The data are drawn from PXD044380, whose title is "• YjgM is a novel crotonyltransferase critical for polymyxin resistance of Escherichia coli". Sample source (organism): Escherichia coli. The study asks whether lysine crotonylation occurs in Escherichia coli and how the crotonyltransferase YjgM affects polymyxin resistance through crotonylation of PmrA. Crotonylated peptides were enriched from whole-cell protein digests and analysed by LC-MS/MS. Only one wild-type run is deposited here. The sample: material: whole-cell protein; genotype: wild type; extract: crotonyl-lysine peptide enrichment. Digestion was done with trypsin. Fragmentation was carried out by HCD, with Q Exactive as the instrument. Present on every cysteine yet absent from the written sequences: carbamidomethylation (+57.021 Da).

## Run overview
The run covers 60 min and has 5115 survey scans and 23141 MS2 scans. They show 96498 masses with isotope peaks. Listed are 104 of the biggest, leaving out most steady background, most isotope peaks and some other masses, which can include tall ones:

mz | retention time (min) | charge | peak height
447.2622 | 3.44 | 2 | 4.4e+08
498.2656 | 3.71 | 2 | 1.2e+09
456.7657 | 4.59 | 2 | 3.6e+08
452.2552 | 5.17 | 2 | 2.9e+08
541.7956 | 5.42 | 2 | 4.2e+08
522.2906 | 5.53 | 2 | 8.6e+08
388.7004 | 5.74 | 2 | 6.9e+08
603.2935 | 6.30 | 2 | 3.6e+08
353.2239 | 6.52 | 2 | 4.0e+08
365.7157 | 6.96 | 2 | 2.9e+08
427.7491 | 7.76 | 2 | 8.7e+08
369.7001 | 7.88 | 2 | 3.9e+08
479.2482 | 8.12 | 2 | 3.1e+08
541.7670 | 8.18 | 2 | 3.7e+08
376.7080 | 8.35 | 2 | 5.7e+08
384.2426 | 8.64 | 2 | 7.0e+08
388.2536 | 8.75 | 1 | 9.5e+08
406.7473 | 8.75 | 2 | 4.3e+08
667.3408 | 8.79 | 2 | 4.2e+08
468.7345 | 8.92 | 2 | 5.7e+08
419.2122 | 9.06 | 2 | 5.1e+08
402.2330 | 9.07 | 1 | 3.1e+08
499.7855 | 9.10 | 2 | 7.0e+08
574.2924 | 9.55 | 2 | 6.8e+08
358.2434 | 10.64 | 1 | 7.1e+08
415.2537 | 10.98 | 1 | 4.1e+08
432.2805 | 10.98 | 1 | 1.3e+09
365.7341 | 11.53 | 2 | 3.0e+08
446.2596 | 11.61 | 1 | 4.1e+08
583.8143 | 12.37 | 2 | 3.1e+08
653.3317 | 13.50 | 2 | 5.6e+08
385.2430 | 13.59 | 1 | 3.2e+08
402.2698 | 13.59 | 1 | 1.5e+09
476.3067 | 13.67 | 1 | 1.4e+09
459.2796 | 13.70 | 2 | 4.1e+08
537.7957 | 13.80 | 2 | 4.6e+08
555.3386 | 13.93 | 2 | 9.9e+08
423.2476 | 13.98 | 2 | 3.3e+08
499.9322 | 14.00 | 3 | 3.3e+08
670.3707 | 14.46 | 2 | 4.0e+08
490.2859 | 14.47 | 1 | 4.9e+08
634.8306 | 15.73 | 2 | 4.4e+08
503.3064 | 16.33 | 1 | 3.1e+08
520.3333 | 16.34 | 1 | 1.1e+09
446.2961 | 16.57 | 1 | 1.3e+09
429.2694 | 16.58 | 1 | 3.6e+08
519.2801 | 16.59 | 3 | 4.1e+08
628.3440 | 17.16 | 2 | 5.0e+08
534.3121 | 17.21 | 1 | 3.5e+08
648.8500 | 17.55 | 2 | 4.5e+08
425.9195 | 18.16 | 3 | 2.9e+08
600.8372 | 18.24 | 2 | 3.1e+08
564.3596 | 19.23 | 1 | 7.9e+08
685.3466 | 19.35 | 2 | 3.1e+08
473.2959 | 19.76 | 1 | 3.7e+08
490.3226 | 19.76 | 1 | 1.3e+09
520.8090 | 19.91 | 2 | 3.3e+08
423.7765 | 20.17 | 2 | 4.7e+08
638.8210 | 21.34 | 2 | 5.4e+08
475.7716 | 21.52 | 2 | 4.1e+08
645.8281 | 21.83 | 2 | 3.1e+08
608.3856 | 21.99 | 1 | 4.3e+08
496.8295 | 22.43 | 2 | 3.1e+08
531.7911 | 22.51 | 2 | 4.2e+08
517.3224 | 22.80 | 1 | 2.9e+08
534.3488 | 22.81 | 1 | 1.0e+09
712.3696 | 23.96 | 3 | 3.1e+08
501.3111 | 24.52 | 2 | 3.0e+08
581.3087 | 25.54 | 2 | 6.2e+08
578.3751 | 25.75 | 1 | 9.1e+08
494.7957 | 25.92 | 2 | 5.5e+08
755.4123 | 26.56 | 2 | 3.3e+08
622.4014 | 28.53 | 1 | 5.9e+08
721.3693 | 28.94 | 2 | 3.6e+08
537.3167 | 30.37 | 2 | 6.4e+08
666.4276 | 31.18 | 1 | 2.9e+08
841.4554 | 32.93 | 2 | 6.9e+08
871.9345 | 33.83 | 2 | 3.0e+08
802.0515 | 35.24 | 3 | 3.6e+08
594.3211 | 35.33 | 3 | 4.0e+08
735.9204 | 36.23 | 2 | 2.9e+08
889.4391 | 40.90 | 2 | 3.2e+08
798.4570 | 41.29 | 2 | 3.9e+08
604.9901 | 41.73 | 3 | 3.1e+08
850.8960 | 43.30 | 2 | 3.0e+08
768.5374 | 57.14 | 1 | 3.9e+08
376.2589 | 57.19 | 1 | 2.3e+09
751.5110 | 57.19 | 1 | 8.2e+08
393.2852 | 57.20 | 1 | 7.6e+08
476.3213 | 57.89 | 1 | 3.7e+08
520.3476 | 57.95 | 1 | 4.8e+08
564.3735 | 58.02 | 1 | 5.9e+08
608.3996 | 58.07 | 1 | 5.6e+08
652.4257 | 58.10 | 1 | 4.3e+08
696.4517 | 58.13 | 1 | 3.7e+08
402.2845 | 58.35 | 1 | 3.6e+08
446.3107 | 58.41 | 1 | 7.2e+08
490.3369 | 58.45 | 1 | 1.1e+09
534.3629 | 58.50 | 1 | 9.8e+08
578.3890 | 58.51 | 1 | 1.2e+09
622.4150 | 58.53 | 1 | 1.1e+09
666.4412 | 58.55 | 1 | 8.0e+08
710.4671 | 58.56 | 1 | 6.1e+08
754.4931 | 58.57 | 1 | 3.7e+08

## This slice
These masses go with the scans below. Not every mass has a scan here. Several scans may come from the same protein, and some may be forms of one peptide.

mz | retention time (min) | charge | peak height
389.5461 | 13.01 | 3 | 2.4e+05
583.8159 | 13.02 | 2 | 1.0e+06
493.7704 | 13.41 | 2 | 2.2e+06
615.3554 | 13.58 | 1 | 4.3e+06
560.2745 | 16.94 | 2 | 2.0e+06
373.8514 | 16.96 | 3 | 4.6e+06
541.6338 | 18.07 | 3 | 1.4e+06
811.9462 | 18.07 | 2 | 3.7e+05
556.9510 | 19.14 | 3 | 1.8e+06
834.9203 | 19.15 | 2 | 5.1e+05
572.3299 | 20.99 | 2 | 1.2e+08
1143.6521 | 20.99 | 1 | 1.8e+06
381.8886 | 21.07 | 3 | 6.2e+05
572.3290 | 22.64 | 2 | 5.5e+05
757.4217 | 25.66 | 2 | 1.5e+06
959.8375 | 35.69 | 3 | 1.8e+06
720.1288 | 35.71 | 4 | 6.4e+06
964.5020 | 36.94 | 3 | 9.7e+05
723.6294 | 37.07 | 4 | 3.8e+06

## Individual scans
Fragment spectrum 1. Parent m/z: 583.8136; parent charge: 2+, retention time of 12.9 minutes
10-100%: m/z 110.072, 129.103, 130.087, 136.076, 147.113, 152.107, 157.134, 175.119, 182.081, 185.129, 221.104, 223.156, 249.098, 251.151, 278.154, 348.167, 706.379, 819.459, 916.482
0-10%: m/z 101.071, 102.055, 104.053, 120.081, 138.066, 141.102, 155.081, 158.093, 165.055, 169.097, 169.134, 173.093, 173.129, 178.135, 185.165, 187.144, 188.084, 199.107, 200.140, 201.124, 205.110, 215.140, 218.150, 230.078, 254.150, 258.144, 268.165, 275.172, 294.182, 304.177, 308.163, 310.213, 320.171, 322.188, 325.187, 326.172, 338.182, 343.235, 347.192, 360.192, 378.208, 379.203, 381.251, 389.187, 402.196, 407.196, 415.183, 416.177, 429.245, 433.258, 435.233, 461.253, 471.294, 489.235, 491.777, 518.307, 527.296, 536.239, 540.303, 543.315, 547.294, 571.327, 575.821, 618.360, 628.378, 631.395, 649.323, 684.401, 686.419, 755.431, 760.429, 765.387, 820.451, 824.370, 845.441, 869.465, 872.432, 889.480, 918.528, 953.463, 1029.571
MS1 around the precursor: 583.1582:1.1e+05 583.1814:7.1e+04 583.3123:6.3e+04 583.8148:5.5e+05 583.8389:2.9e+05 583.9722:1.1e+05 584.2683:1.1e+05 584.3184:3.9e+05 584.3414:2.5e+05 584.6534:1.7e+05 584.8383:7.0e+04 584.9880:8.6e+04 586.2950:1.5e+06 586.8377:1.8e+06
Leading candidate: HLAK[Crotonyl]LEEMK
How sure: 99%
Not ruled out: none
Explained peaks:
immonium H: 110.07
y1-H2O: 129.10
y1: 147.11
a2: 223.16
b2: 251.15
y1-NH3: 130.09
y7: 916.48
y2: 278.15
immonium E: 102.06
b7: 889.48
b4: 518.31
immonium M: 104.05
internal LAK[Crotonyl]: 381.25
y8: 1029.57
b5: 631.40
y3-H2O: 389.19
b3-H2O: 304.18
b3: 322.19
y5: 649.32
b6: 760.43
y6: 845.44
y3: 407.20
y4: 536.24

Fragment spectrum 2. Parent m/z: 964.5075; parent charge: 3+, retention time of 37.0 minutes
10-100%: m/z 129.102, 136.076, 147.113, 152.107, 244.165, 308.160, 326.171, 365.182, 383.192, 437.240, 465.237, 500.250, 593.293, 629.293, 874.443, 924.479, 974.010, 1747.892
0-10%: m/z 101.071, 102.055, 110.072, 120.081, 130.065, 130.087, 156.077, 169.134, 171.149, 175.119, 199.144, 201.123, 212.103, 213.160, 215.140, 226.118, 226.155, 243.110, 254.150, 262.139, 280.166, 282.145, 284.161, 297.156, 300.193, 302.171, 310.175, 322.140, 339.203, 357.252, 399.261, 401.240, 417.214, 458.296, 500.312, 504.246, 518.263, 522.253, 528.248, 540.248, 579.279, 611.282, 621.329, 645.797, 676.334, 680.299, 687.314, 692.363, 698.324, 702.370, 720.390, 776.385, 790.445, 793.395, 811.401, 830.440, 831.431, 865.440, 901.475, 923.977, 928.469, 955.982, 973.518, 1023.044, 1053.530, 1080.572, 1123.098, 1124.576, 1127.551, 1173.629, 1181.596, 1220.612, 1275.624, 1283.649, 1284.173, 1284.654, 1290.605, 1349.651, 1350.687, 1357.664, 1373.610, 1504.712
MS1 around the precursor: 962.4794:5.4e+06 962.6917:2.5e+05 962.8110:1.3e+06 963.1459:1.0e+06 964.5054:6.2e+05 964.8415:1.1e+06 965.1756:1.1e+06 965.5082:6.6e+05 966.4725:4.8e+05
Leading candidate: EK[Crotonyl]GYTSLVVVPVGHHSVEDFNATLPK
How sure: 99%
Not ruled out: none
Explained peaks:
y2: 244.17
b3-H2O: 365.18
b2-H2O: 308.16
y16 2+: 874.44
b2: 326.17
y1-H2O: 129.10
y1: 147.11
y17 2+ 13C: 924.48
b3: 383.19
immonium Y: 136.08
b5-H2O: 629.29
b8-NH3 2+: 465.24
y16: 1747.89
b4-H2O: 528.25
y17 2+: 923.98
immonium H: 110.07
y19 2+: 1023.04
y16-H2O 2+: 865.44
y2-H2O: 226.16
internal SLVV: 399.26
immonium F: 120.08
internal VV-CO: 171.15
y3: 357.25
internal TSLV: 401.24
internal SLV: 300.19
internal VV: 199.14
y22 2+: 1173.63
y18 2+: 973.52
internal K[Crotonyl]G: 254.15
y11: 1220.61
y21 2+: 1123.10
internal GYT: 322.14
internal SL: 201.12
y1-NH3: 130.09
y12: 1357.66
internal K[Crotonyl]GYT: 518.26
b8-H2O: 928.47
y24 2+: 1283.65
y7: 790.45
a1: 102.06
internal TSL: 302.17
internal LV: 213.16
internal K[Crotonyl]GY: 417.21
y4: 458.30
y14 2+: 776.39
internal TL: 215.14
internal TSL-H2O: 284.16

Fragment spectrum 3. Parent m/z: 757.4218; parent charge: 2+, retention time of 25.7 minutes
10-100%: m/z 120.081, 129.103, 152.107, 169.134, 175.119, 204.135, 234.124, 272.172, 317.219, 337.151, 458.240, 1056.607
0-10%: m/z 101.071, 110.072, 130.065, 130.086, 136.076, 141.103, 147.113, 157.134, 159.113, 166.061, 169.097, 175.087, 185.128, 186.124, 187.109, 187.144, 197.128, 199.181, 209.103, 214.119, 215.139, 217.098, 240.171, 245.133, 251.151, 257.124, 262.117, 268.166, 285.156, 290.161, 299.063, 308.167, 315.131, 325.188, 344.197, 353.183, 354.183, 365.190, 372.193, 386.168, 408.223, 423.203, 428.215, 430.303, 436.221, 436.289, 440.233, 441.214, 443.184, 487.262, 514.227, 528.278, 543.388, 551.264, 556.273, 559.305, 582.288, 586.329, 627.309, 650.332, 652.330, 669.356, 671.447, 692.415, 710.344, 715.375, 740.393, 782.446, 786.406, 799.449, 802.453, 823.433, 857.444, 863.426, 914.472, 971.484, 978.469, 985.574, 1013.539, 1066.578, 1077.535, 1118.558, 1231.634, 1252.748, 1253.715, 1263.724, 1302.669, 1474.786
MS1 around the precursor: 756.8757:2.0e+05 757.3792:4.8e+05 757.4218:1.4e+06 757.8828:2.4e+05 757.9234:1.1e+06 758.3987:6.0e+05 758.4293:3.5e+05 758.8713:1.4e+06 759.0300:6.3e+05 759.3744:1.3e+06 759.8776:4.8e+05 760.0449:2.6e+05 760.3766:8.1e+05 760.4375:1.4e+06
Leading candidate: NFK[Crotonyl]AGEQQIIIGK
How sure: 99%
Not ruled out: none
Explained peaks:
b3: 458.24
y2: 204.14
a2: 234.12
y3: 317.22
immonium F: 120.08
y10: 1056.61
y1-H2O: 129.10
y9: 985.57
y2-H2O: 186.12
y4: 430.30
y1: 147.11
b3-NH3: 441.21
y1-NH3: 130.09
b3-H2O: 440.23
b2: 262.12
y2-NH3: 187.11
y5: 543.39
internal EQQ: 386.17
internal K[Crotonyl]AG: 325.19
internal GEQ: 315.13
immonium Q: 101.07
y6: 671.45

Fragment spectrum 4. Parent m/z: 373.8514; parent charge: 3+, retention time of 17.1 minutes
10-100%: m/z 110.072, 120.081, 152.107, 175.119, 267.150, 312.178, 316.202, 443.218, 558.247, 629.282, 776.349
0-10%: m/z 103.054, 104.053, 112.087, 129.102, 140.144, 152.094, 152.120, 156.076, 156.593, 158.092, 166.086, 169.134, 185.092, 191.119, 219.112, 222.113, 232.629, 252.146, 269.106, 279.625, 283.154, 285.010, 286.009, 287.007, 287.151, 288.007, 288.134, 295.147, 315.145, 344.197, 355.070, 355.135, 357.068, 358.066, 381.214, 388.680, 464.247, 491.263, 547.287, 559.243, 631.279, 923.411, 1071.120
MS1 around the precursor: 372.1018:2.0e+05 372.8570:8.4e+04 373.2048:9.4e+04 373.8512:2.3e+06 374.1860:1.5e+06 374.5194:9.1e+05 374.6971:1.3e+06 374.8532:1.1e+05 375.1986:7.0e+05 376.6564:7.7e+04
Leading candidate: K[Crotonyl]FFADMHR
How sure: 99%
Not ruled out: none
Explained peaks:
immonium F: 120.08
y5: 629.28
a2: 316.20
y1: 175.12
y2: 312.18
y3: 443.22
y4: 558.25
y6: 776.35
immonium H: 110.07
immonium M: 104.05
b3: 491.26
b2: 344.20
y3 2+: 222.11
y2 2+: 156.59
a1: 169.13
internal FA-CO: 191.12
y2-NH3: 295.15
y5 2+: 315.15
y7: 923.41
y6 2+: 388.68
internal FA: 219.11
internal MH: 269.11
y1-NH3: 158.09
y4 2+: 279.63
immonium R-NH3: 112.09

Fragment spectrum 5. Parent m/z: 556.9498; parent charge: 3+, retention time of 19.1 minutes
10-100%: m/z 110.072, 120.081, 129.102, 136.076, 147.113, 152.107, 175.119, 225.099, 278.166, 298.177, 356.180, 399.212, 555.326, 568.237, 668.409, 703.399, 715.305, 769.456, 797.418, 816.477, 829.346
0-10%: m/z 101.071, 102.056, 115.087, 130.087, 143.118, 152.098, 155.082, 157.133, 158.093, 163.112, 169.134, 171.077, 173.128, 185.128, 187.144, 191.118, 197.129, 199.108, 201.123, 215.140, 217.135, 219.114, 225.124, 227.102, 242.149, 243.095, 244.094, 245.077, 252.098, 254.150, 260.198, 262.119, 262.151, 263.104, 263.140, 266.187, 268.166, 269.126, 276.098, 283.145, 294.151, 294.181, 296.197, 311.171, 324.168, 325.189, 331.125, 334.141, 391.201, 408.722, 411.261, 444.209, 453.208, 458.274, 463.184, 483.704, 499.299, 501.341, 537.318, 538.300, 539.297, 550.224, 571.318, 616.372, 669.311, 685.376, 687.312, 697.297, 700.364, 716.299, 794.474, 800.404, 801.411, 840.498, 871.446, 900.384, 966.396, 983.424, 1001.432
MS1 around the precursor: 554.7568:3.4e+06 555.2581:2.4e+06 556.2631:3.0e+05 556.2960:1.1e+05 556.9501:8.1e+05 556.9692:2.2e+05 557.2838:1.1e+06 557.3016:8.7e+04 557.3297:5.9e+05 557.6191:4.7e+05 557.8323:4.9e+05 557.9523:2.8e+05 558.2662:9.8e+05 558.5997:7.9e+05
Leading candidate: HSVEDFNATLPK[Crotonyl]SR
How sure: 90%
Not ruled out: none
Explained peaks:
y4: 555.33
immonium F: 120.08
b5: 568.24
immonium H: 110.07
y4 2+: 278.17
y1: 175.12
y6: 769.46
y5: 668.41
b6: 715.31
b7: 829.35
b2: 225.10
b9-H2O: 983.42
y4-NH3: 538.30
internal PK[Crotonyl]: 294.18
b4: 453.21
b5-H2O: 550.22
y7: 840.50
internal TL-CO: 187.14
y3: 458.27
y2: 262.15
internal TL: 215.14
b8: 900.38
b3: 324.17
internal PK[Crotonyl]-CO: 266.19
internal TL-H2O: 197.13
internal ED: 245.08
immonium E: 102.06
y1-NH3: 158.09
b6-H2O: 697.30
a6: 687.31
internal DF: 263.10
internal FN: 262.12
y4-H2O: 537.32
b9: 1001.43

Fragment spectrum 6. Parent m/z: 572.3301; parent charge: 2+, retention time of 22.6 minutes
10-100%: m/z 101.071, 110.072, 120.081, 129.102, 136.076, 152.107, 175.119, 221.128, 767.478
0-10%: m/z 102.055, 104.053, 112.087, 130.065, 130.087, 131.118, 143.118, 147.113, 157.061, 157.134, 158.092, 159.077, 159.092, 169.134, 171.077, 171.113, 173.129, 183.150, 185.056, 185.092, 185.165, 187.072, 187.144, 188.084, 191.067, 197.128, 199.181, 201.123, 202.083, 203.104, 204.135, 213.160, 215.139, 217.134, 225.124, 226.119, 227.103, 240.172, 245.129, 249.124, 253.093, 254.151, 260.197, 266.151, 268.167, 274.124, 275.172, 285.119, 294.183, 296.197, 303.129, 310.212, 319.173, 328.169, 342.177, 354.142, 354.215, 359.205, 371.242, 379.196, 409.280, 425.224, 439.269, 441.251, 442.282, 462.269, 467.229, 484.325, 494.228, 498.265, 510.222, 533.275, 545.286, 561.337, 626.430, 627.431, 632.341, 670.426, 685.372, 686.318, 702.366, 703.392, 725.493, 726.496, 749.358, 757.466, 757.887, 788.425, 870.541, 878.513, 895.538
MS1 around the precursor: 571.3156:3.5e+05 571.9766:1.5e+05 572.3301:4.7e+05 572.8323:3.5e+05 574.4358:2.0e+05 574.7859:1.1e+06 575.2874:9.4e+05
Leading candidate: TFQPSVLK[Crotonyl]R
How sure: 99%
Not ruled out: none
Explained peaks:
y6: 767.48
immonium F: 120.08
a2: 221.13
y1: 175.12
immonium Q: 101.07
y7-H2O 2+: 439.27
b2: 249.12
y3: 484.33
y5: 670.43
y7: 895.54
y1-NH3: 158.09
y7-NH3: 878.51
immonium R-NH3: 112.09
y2-NH3: 354.22
y2: 371.24

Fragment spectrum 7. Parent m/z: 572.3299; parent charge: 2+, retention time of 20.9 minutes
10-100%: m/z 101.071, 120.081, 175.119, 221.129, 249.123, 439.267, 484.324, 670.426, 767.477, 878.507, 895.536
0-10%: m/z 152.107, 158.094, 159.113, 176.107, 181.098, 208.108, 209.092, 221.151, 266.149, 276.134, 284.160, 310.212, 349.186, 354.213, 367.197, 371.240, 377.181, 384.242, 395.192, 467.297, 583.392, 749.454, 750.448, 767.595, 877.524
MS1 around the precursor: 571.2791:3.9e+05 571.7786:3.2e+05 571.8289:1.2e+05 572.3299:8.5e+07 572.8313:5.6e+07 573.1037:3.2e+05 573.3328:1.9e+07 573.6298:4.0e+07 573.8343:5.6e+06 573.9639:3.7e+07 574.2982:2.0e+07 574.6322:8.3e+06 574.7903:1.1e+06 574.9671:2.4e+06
Same precursor as scan 6, but 2 min earlier. Recurring here: that scan's b2, y1, y2, y3, y5, y6 and y7.
Leading candidate: TFQPSVLK[Crotonyl]R
How sure: 99%
Not ruled out: none
Explained peaks:
y6: 767.48
a2: 221.13
immonium Q: 101.07
y7-H2O 2+: 439.27
b2: 249.12
y5: 670.43
y3: 484.32
y7: 895.54
y1: 175.12
immonium F: 120.08
y7-NH3: 878.51
internal FQ: 276.13
y2: 371.24
b3: 377.18
internal PSV-H2O: 266.15
y4: 583.39
y6 2+: 384.24
y6-NH3: 750.45
internal LK[Crotonyl]: 310.21
y2-NH3: 354.21
y3-NH3: 467.30
y7-H2O: 877.52
internal PSV: 284.16
a3: 349.19
y1-NH3: 158.09

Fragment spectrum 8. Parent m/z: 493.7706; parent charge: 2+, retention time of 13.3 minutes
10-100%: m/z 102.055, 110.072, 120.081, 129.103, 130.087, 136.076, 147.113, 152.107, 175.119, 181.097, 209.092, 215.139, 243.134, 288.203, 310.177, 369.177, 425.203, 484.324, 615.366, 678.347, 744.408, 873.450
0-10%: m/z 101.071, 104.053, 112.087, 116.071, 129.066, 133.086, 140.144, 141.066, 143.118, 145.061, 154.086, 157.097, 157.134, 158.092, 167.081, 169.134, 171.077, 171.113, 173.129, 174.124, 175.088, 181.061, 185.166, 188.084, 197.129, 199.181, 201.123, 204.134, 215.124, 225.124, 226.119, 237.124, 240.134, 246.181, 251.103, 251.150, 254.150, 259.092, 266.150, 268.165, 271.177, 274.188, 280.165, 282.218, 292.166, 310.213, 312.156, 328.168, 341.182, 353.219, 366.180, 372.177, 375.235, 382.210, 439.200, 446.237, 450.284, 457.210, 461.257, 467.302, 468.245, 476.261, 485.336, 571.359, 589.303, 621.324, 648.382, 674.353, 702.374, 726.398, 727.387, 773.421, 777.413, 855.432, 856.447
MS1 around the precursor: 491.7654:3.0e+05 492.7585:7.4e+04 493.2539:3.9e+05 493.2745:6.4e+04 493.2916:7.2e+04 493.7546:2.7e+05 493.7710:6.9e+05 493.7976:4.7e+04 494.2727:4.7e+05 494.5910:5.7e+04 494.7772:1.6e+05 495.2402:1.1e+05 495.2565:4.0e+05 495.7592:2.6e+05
Leading candidate: LEEMK[Crotonyl]IR
How sure: 99%
Not ruled out: none
Explained peaks:
y5: 744.41
a2: 215.14
y6: 873.45
y1: 175.12
y4: 615.37
b2: 243.13
y3: 484.32
y2: 288.20
immonium E: 102.06
y5-H2O: 726.40
internal EMK[Crotonyl]-H2O: 439.20
y6-H2O: 855.43
y1-NH3: 158.09
internal EMK[Crotonyl]: 457.21
immonium M: 104.05
y3-NH3: 467.30
b3: 372.18
y5-NH3: 727.39
y2-NH3: 271.18
immonium R-NH3: 112.09
b2-H2O: 225.12

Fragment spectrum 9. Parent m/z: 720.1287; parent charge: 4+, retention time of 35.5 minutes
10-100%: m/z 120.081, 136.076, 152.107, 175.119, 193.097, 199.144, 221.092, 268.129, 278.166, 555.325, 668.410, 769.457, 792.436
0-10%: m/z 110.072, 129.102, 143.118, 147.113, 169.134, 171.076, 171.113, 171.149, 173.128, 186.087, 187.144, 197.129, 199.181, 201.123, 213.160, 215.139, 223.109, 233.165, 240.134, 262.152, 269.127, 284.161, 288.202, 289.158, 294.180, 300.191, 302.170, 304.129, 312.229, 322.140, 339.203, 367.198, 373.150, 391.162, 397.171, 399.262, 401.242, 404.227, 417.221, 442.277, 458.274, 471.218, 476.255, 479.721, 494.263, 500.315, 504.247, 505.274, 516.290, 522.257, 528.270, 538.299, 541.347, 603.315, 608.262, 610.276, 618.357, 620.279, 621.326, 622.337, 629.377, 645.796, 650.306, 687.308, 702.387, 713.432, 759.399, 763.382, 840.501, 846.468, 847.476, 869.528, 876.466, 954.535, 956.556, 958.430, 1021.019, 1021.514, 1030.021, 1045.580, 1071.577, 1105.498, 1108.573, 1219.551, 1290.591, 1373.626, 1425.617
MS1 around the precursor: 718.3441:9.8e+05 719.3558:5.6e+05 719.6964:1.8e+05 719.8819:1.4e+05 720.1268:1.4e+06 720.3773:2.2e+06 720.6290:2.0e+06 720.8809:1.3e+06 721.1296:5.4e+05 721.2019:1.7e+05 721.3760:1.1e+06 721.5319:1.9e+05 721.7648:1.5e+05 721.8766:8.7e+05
Against scan 5, the neutral mass is about 1208.66 Da heavier. The peaks in common include scan 5's y1, y2, y3, y4, y4 2+, y5, y6 and y7.
Leading candidate: GYTSLVVVPVGHHSVEDFNATLPK[Crotonyl]SR
How sure: 99%
Not ruled out: none
Explained peaks:
y4: 555.33
a2: 193.10
immonium Y: 136.08
y4 2+: 278.17
y6: 769.46
y5: 668.41
immonium F: 120.08
y1: 175.12
b2: 221.09
internal VV: 199.14
internal VV-CO: 171.15
y4-NH3: 538.30
b5-H2O: 504.25
immonium H: 110.07
y18-NH3 2+: 1021.51
internal SL: 201.12
internal VP-CO: 169.13
b4-H2O: 391.16
b3: 322.14
y7: 840.50
internal K[Crotonyl]S: 284.16
y18 2+: 1030.02
y3: 458.27
internal SLV: 300.19
b6-H2O: 603.32
internal VP: 197.13
y2: 262.15
y18-H2O 2+: 1021.02
b6: 621.33
internal TL-CO: 187.14
b5: 522.26
internal SLVV: 399.26
b7-H2O: 702.39
b3-H2O: 304.13
internal PK[Crotonyl]: 294.18
internal LV: 213.16
internal PVGHH: 528.27
internal NA: 186.09
internal TSLV: 401.24
y8: 954.54
internal LVV: 312.23
internal TL: 215.14
a5: 494.26
internal SL-CO: 173.13
internal TSL: 302.17

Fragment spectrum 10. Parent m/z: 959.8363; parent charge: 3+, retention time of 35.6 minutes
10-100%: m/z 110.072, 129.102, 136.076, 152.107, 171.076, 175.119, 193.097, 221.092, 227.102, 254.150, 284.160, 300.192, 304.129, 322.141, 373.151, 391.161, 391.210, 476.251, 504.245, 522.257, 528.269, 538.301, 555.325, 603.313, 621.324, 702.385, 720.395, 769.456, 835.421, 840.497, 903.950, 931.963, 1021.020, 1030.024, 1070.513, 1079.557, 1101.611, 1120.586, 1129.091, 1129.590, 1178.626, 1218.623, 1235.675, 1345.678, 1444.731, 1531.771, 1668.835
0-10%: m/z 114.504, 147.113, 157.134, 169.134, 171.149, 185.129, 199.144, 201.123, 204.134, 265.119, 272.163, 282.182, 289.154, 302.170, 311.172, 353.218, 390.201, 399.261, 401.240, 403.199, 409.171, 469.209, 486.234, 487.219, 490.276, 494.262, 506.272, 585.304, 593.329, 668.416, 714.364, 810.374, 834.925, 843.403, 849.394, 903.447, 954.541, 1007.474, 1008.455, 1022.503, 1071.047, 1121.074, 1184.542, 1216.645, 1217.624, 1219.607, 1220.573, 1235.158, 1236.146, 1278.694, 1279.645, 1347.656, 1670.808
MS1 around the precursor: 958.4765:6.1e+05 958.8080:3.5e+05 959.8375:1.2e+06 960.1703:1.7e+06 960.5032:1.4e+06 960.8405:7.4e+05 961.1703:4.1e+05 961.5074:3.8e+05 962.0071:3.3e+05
The same neutral mass as scan 9, in a different charge state and at about the same time. Recurring here: scan 9's b6, y1, y4, y5, y6, y7, y8 and y18 2+.
Leading candidate: GYTSLVVVPVGHHSVEDFNATLPK[Crotonyl]SR
How sure: 99%
Not ruled out: none
Explained peaks:
y18 2+: 1030.02
y20 2+ 13C: 1129.59
y4: 555.33
y21 2+: 1178.63
y19 2+: 1079.56
y20 2+: 1129.09
a2: 193.10
b2: 221.09
immonium Y: 136.08
b5-H2O: 504.25
y13: 1531.77
y9: 1101.61
b4-H2O: 391.16
internal PVG: 254.15
y14: 1668.84
b3: 322.14
y1: 175.12
y18-H2O 2+: 1021.02
y11: 1345.68
b6-H2O: 603.31
immonium H: 110.07
b3-H2O: 304.13
b5: 522.26
y14 2+ 13C: 835.42
internal PVGHH: 528.27
y6: 769.46
b6: 621.32
internal PVGH: 391.21
internal SLV: 300.19
y12: 1444.73
internal K[Crotonyl]S: 284.16
y7: 840.50
b7: 720.40
y15 2+ 13C: 903.95
b7-H2O: 702.39
y20-NH3 2+: 1120.59
y16 2+: 931.96
y4-NH3: 538.30
a5: 494.26
internal SL: 201.12
internal VPVG: 353.22
y8: 954.54
y10: 1216.65
internal VV: 199.14
y14 2+: 834.93
y19-NH3 2+: 1071.05
y5: 668.42
internal TSLV: 401.24
y23 2+: 1278.69
internal TSL: 302.17
internal VV-CO: 171.15
internal SLVV: 399.26
a6: 593.33
y15 2+: 903.45
internal SLV-H2O: 282.18
b4: 409.17
internal YT: 265.12
y22 2+: 1235.16
y12-NH3 2+: 714.36

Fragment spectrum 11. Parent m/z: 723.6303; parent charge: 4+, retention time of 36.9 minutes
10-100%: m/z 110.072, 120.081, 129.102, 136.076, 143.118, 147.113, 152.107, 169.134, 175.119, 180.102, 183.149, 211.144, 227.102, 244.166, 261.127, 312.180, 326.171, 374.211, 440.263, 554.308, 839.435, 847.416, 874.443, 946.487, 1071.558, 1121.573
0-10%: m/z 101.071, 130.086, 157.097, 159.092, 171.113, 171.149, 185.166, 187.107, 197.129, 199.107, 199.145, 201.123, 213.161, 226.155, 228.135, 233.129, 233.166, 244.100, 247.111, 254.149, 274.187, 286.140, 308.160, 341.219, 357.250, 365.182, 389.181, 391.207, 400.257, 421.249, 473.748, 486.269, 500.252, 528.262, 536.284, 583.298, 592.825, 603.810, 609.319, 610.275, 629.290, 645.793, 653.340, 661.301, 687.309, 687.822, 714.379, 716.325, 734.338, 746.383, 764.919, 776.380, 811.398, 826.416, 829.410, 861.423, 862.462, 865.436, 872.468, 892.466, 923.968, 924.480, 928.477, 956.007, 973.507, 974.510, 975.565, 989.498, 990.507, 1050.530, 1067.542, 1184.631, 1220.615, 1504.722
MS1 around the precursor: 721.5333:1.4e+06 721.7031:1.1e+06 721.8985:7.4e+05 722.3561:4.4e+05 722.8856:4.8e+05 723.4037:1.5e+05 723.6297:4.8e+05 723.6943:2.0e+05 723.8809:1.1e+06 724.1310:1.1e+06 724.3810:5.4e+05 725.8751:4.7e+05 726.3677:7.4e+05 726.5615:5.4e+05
Same neutral mass as scan 2, in a different charge state and at about the same time. Shared peaks include scan 2's y1, y2, y3, y11, y14 2+, y16 2+, y17 2+ and y18 2+.
Leading candidate: EK[Crotonyl]GYTSLVVVPVGHHSVEDFNATLPK
How sure: 90%
Not ruled out: none
Explained peaks:
y2: 244.17
y16 2+: 874.44
y1-H2O: 129.10
immonium F: 120.08
immonium Y: 136.08
immonium H: 110.07
y1: 147.11
b7: 847.42
b2: 326.17
b8: 946.49
b2-H2O: 308.16
b7-H2O: 829.41
y11: 1220.62
b3-H2O: 365.18
y2-H2O: 226.16
b6-H2O: 716.33
b6: 734.34
y18 2+: 973.51
b5-H2O: 629.29
y16-H2O 2+: 865.44
internal PVGH: 391.21
y14 2+: 776.38
y1-NH3: 130.09
y16 3+: 583.30
y17 2+: 923.97
b8-H2O: 928.48
internal PVG: 254.15
y3: 357.25
b8 2+: 473.75

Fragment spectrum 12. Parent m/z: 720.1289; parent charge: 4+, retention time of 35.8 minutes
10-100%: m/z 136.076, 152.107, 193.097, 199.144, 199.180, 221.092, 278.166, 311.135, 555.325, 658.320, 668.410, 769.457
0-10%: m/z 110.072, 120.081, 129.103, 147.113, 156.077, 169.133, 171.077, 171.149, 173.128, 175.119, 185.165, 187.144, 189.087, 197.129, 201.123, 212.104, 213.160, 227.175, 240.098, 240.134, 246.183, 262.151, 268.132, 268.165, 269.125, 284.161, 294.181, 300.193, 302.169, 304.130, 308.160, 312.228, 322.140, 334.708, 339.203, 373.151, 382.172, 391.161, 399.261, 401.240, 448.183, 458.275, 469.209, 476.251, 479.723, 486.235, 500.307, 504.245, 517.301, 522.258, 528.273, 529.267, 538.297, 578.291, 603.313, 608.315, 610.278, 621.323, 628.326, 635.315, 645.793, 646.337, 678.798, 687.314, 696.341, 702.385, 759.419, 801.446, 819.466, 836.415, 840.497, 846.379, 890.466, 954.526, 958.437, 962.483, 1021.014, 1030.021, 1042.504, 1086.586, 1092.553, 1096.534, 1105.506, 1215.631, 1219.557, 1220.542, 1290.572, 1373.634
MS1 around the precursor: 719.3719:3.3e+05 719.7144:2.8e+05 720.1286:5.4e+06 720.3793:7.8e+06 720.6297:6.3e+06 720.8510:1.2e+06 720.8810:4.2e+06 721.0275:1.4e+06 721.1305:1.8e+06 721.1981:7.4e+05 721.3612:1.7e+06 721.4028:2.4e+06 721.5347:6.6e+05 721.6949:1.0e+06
The same neutral mass as scan 10, at another charge and at about the same time. The peaks in common include scan 10's b5, b6, y1, y4, y5, y6, y7 and y18 2+.
Leading candidate: GYTSLVVVPVGHHSVEDFNATLPK[Crotonyl]SR
How sure: 99%
Not ruled out: none
Explained peaks:
y4: 555.33
y4 2+: 278.17
a2: 193.10
y6: 769.46
y5: 668.41
immonium Y: 136.08
internal VV: 199.14
b2: 221.09
immonium F: 120.08
internal VV-CO: 171.15
b5-H2O: 504.25
y4-NH3: 538.30
b3: 322.14
b4-H2O: 391.16
internal K[Crotonyl]S: 284.16
b6-H2O: 603.31
y7: 840.50
y18 2+: 1030.02
immonium H: 110.07
internal VP-CO: 169.13
y1: 175.12
internal PK[Crotonyl]: 294.18
b6: 621.32
y3: 458.28
internal SLVV: 399.26
internal SLV: 300.19
internal LV: 213.16
y2: 262.15
b7-H2O: 702.39
y18-H2O 2+: 1021.01
internal TS-H2O: 171.08
b5: 522.26
b3-H2O: 304.13
internal SL: 201.12
internal LVV: 312.23
b8: 819.47
internal TSL: 302.17
internal TSLV: 401.24
y5 2+: 334.71
b21-H2O 2+: 1096.53
internal VP: 197.13
internal LV-CO: 185.17
internal SL-CO: 173.13
internal TS: 189.09
internal DFNA: 448.18
b8-H2O: 801.45
b18 2+: 962.48

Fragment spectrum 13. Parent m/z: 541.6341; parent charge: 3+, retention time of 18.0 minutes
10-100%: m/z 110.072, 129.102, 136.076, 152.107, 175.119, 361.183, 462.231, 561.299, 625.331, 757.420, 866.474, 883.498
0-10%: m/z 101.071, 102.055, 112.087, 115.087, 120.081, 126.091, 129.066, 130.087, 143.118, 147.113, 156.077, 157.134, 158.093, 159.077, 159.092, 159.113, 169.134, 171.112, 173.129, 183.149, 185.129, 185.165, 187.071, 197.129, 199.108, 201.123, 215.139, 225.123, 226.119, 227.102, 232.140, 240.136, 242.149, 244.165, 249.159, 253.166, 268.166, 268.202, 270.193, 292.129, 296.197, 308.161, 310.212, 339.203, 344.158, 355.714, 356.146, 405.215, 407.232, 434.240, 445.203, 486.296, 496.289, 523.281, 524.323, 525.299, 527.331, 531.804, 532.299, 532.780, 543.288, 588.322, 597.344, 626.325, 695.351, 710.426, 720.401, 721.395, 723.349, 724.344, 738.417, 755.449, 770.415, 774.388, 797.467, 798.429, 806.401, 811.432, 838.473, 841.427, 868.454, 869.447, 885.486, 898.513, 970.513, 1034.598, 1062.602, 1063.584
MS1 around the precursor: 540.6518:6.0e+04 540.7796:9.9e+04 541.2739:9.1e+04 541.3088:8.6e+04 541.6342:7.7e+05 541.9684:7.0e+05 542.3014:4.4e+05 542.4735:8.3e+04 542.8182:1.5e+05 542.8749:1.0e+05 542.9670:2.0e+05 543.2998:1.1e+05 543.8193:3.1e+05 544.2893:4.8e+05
Leading candidate: LRPEELQK[Crotonyl]VTGER
How sure: 99%
Not ruled out: none
Explained peaks:
y4: 462.23
y5: 561.30
b5: 625.33
y6: 757.42
y1: 175.12
b7: 866.47
y3: 361.18
b6: 738.42
b2-NH3: 253.17
immonium Q: 101.07
b8 2+: 531.80
y7-NH3: 868.45
y7: 885.49
b2: 270.19
y7-H2O 2+: 434.24
y1-NH3: 158.09
immonium E: 102.06
b8: 1062.60
b4: 496.29
a6: 710.43
y4-NH3: 445.20
immonium R-NH3: 112.09
b6-H2O: 720.40
a8: 1034.60
b4-NH3 2+: 240.14
internal PEE: 356.15
y3-NH3: 344.16
b6-NH3: 721.40
y5-H2O: 543.29

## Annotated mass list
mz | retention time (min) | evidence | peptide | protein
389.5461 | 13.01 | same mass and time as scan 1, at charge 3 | HLAK[Crotonyl]LEEMK | parC
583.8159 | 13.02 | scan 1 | HLAK[Crotonyl]LEEMK | parC
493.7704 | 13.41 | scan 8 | LEEMK[Crotonyl]IR | parC
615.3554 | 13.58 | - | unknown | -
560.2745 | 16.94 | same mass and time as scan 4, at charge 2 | K[Crotonyl]FFADMHR | nfsB
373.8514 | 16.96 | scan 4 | K[Crotonyl]FFADMHR | nfsB
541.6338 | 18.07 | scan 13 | LRPEELQK[Crotonyl]VTGER | parC
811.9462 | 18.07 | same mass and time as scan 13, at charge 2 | LRPEELQK[Crotonyl]VTGER | parC
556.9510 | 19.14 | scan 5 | HSVEDFNATLPK[Crotonyl]SR | nfsB
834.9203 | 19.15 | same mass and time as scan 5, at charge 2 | HSVEDFNATLPK[Crotonyl]SR | nfsB
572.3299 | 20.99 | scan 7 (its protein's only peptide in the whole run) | TFQPSVLK[Crotonyl]R | rpmH (rests on one peptide)
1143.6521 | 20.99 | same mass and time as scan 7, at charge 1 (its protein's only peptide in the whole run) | TFQPSVLK[Crotonyl]R | rpmH (rests on one peptide)
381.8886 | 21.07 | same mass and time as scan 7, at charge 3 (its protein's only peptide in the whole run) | TFQPSVLK[Crotonyl]R | rpmH (rests on one peptide)
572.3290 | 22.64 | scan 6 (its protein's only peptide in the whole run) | TFQPSVLK[Crotonyl]R | rpmH (rests on one peptide)
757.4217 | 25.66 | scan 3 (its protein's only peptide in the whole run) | NFK[Crotonyl]AGEQQIIIGK | lolE (rests on one peptide)
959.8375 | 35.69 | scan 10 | GYTSLVVVPVGHHSVEDFNATLPK[Crotonyl]SR | nfsB
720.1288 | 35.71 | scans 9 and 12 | GYTSLVVVPVGHHSVEDFNATLPK[Crotonyl]SR | nfsB
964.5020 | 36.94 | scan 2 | EK[Crotonyl]GYTSLVVVPVGHHSVEDFNATLPK | nfsB
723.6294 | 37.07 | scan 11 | EK[Crotonyl]GYTSLVVVPVGHHSVEDFNATLPK | nfsB

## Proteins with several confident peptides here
- Scans 1, 8 and 13: 3 peptides of DNA topoisomerase 4 subunit A (parC, P0AFI3). These scans cover residues 424-434 and 709-721 of its 752 residues.
- Scans 2, 4, 5, 9, 10, 11 and 12: 4 peptides of Oxygen-insensitive NAD(P)H nitroreductase (nfsB, P38489). These scans cover residues 122-129 and 180-207 of its 217 residues.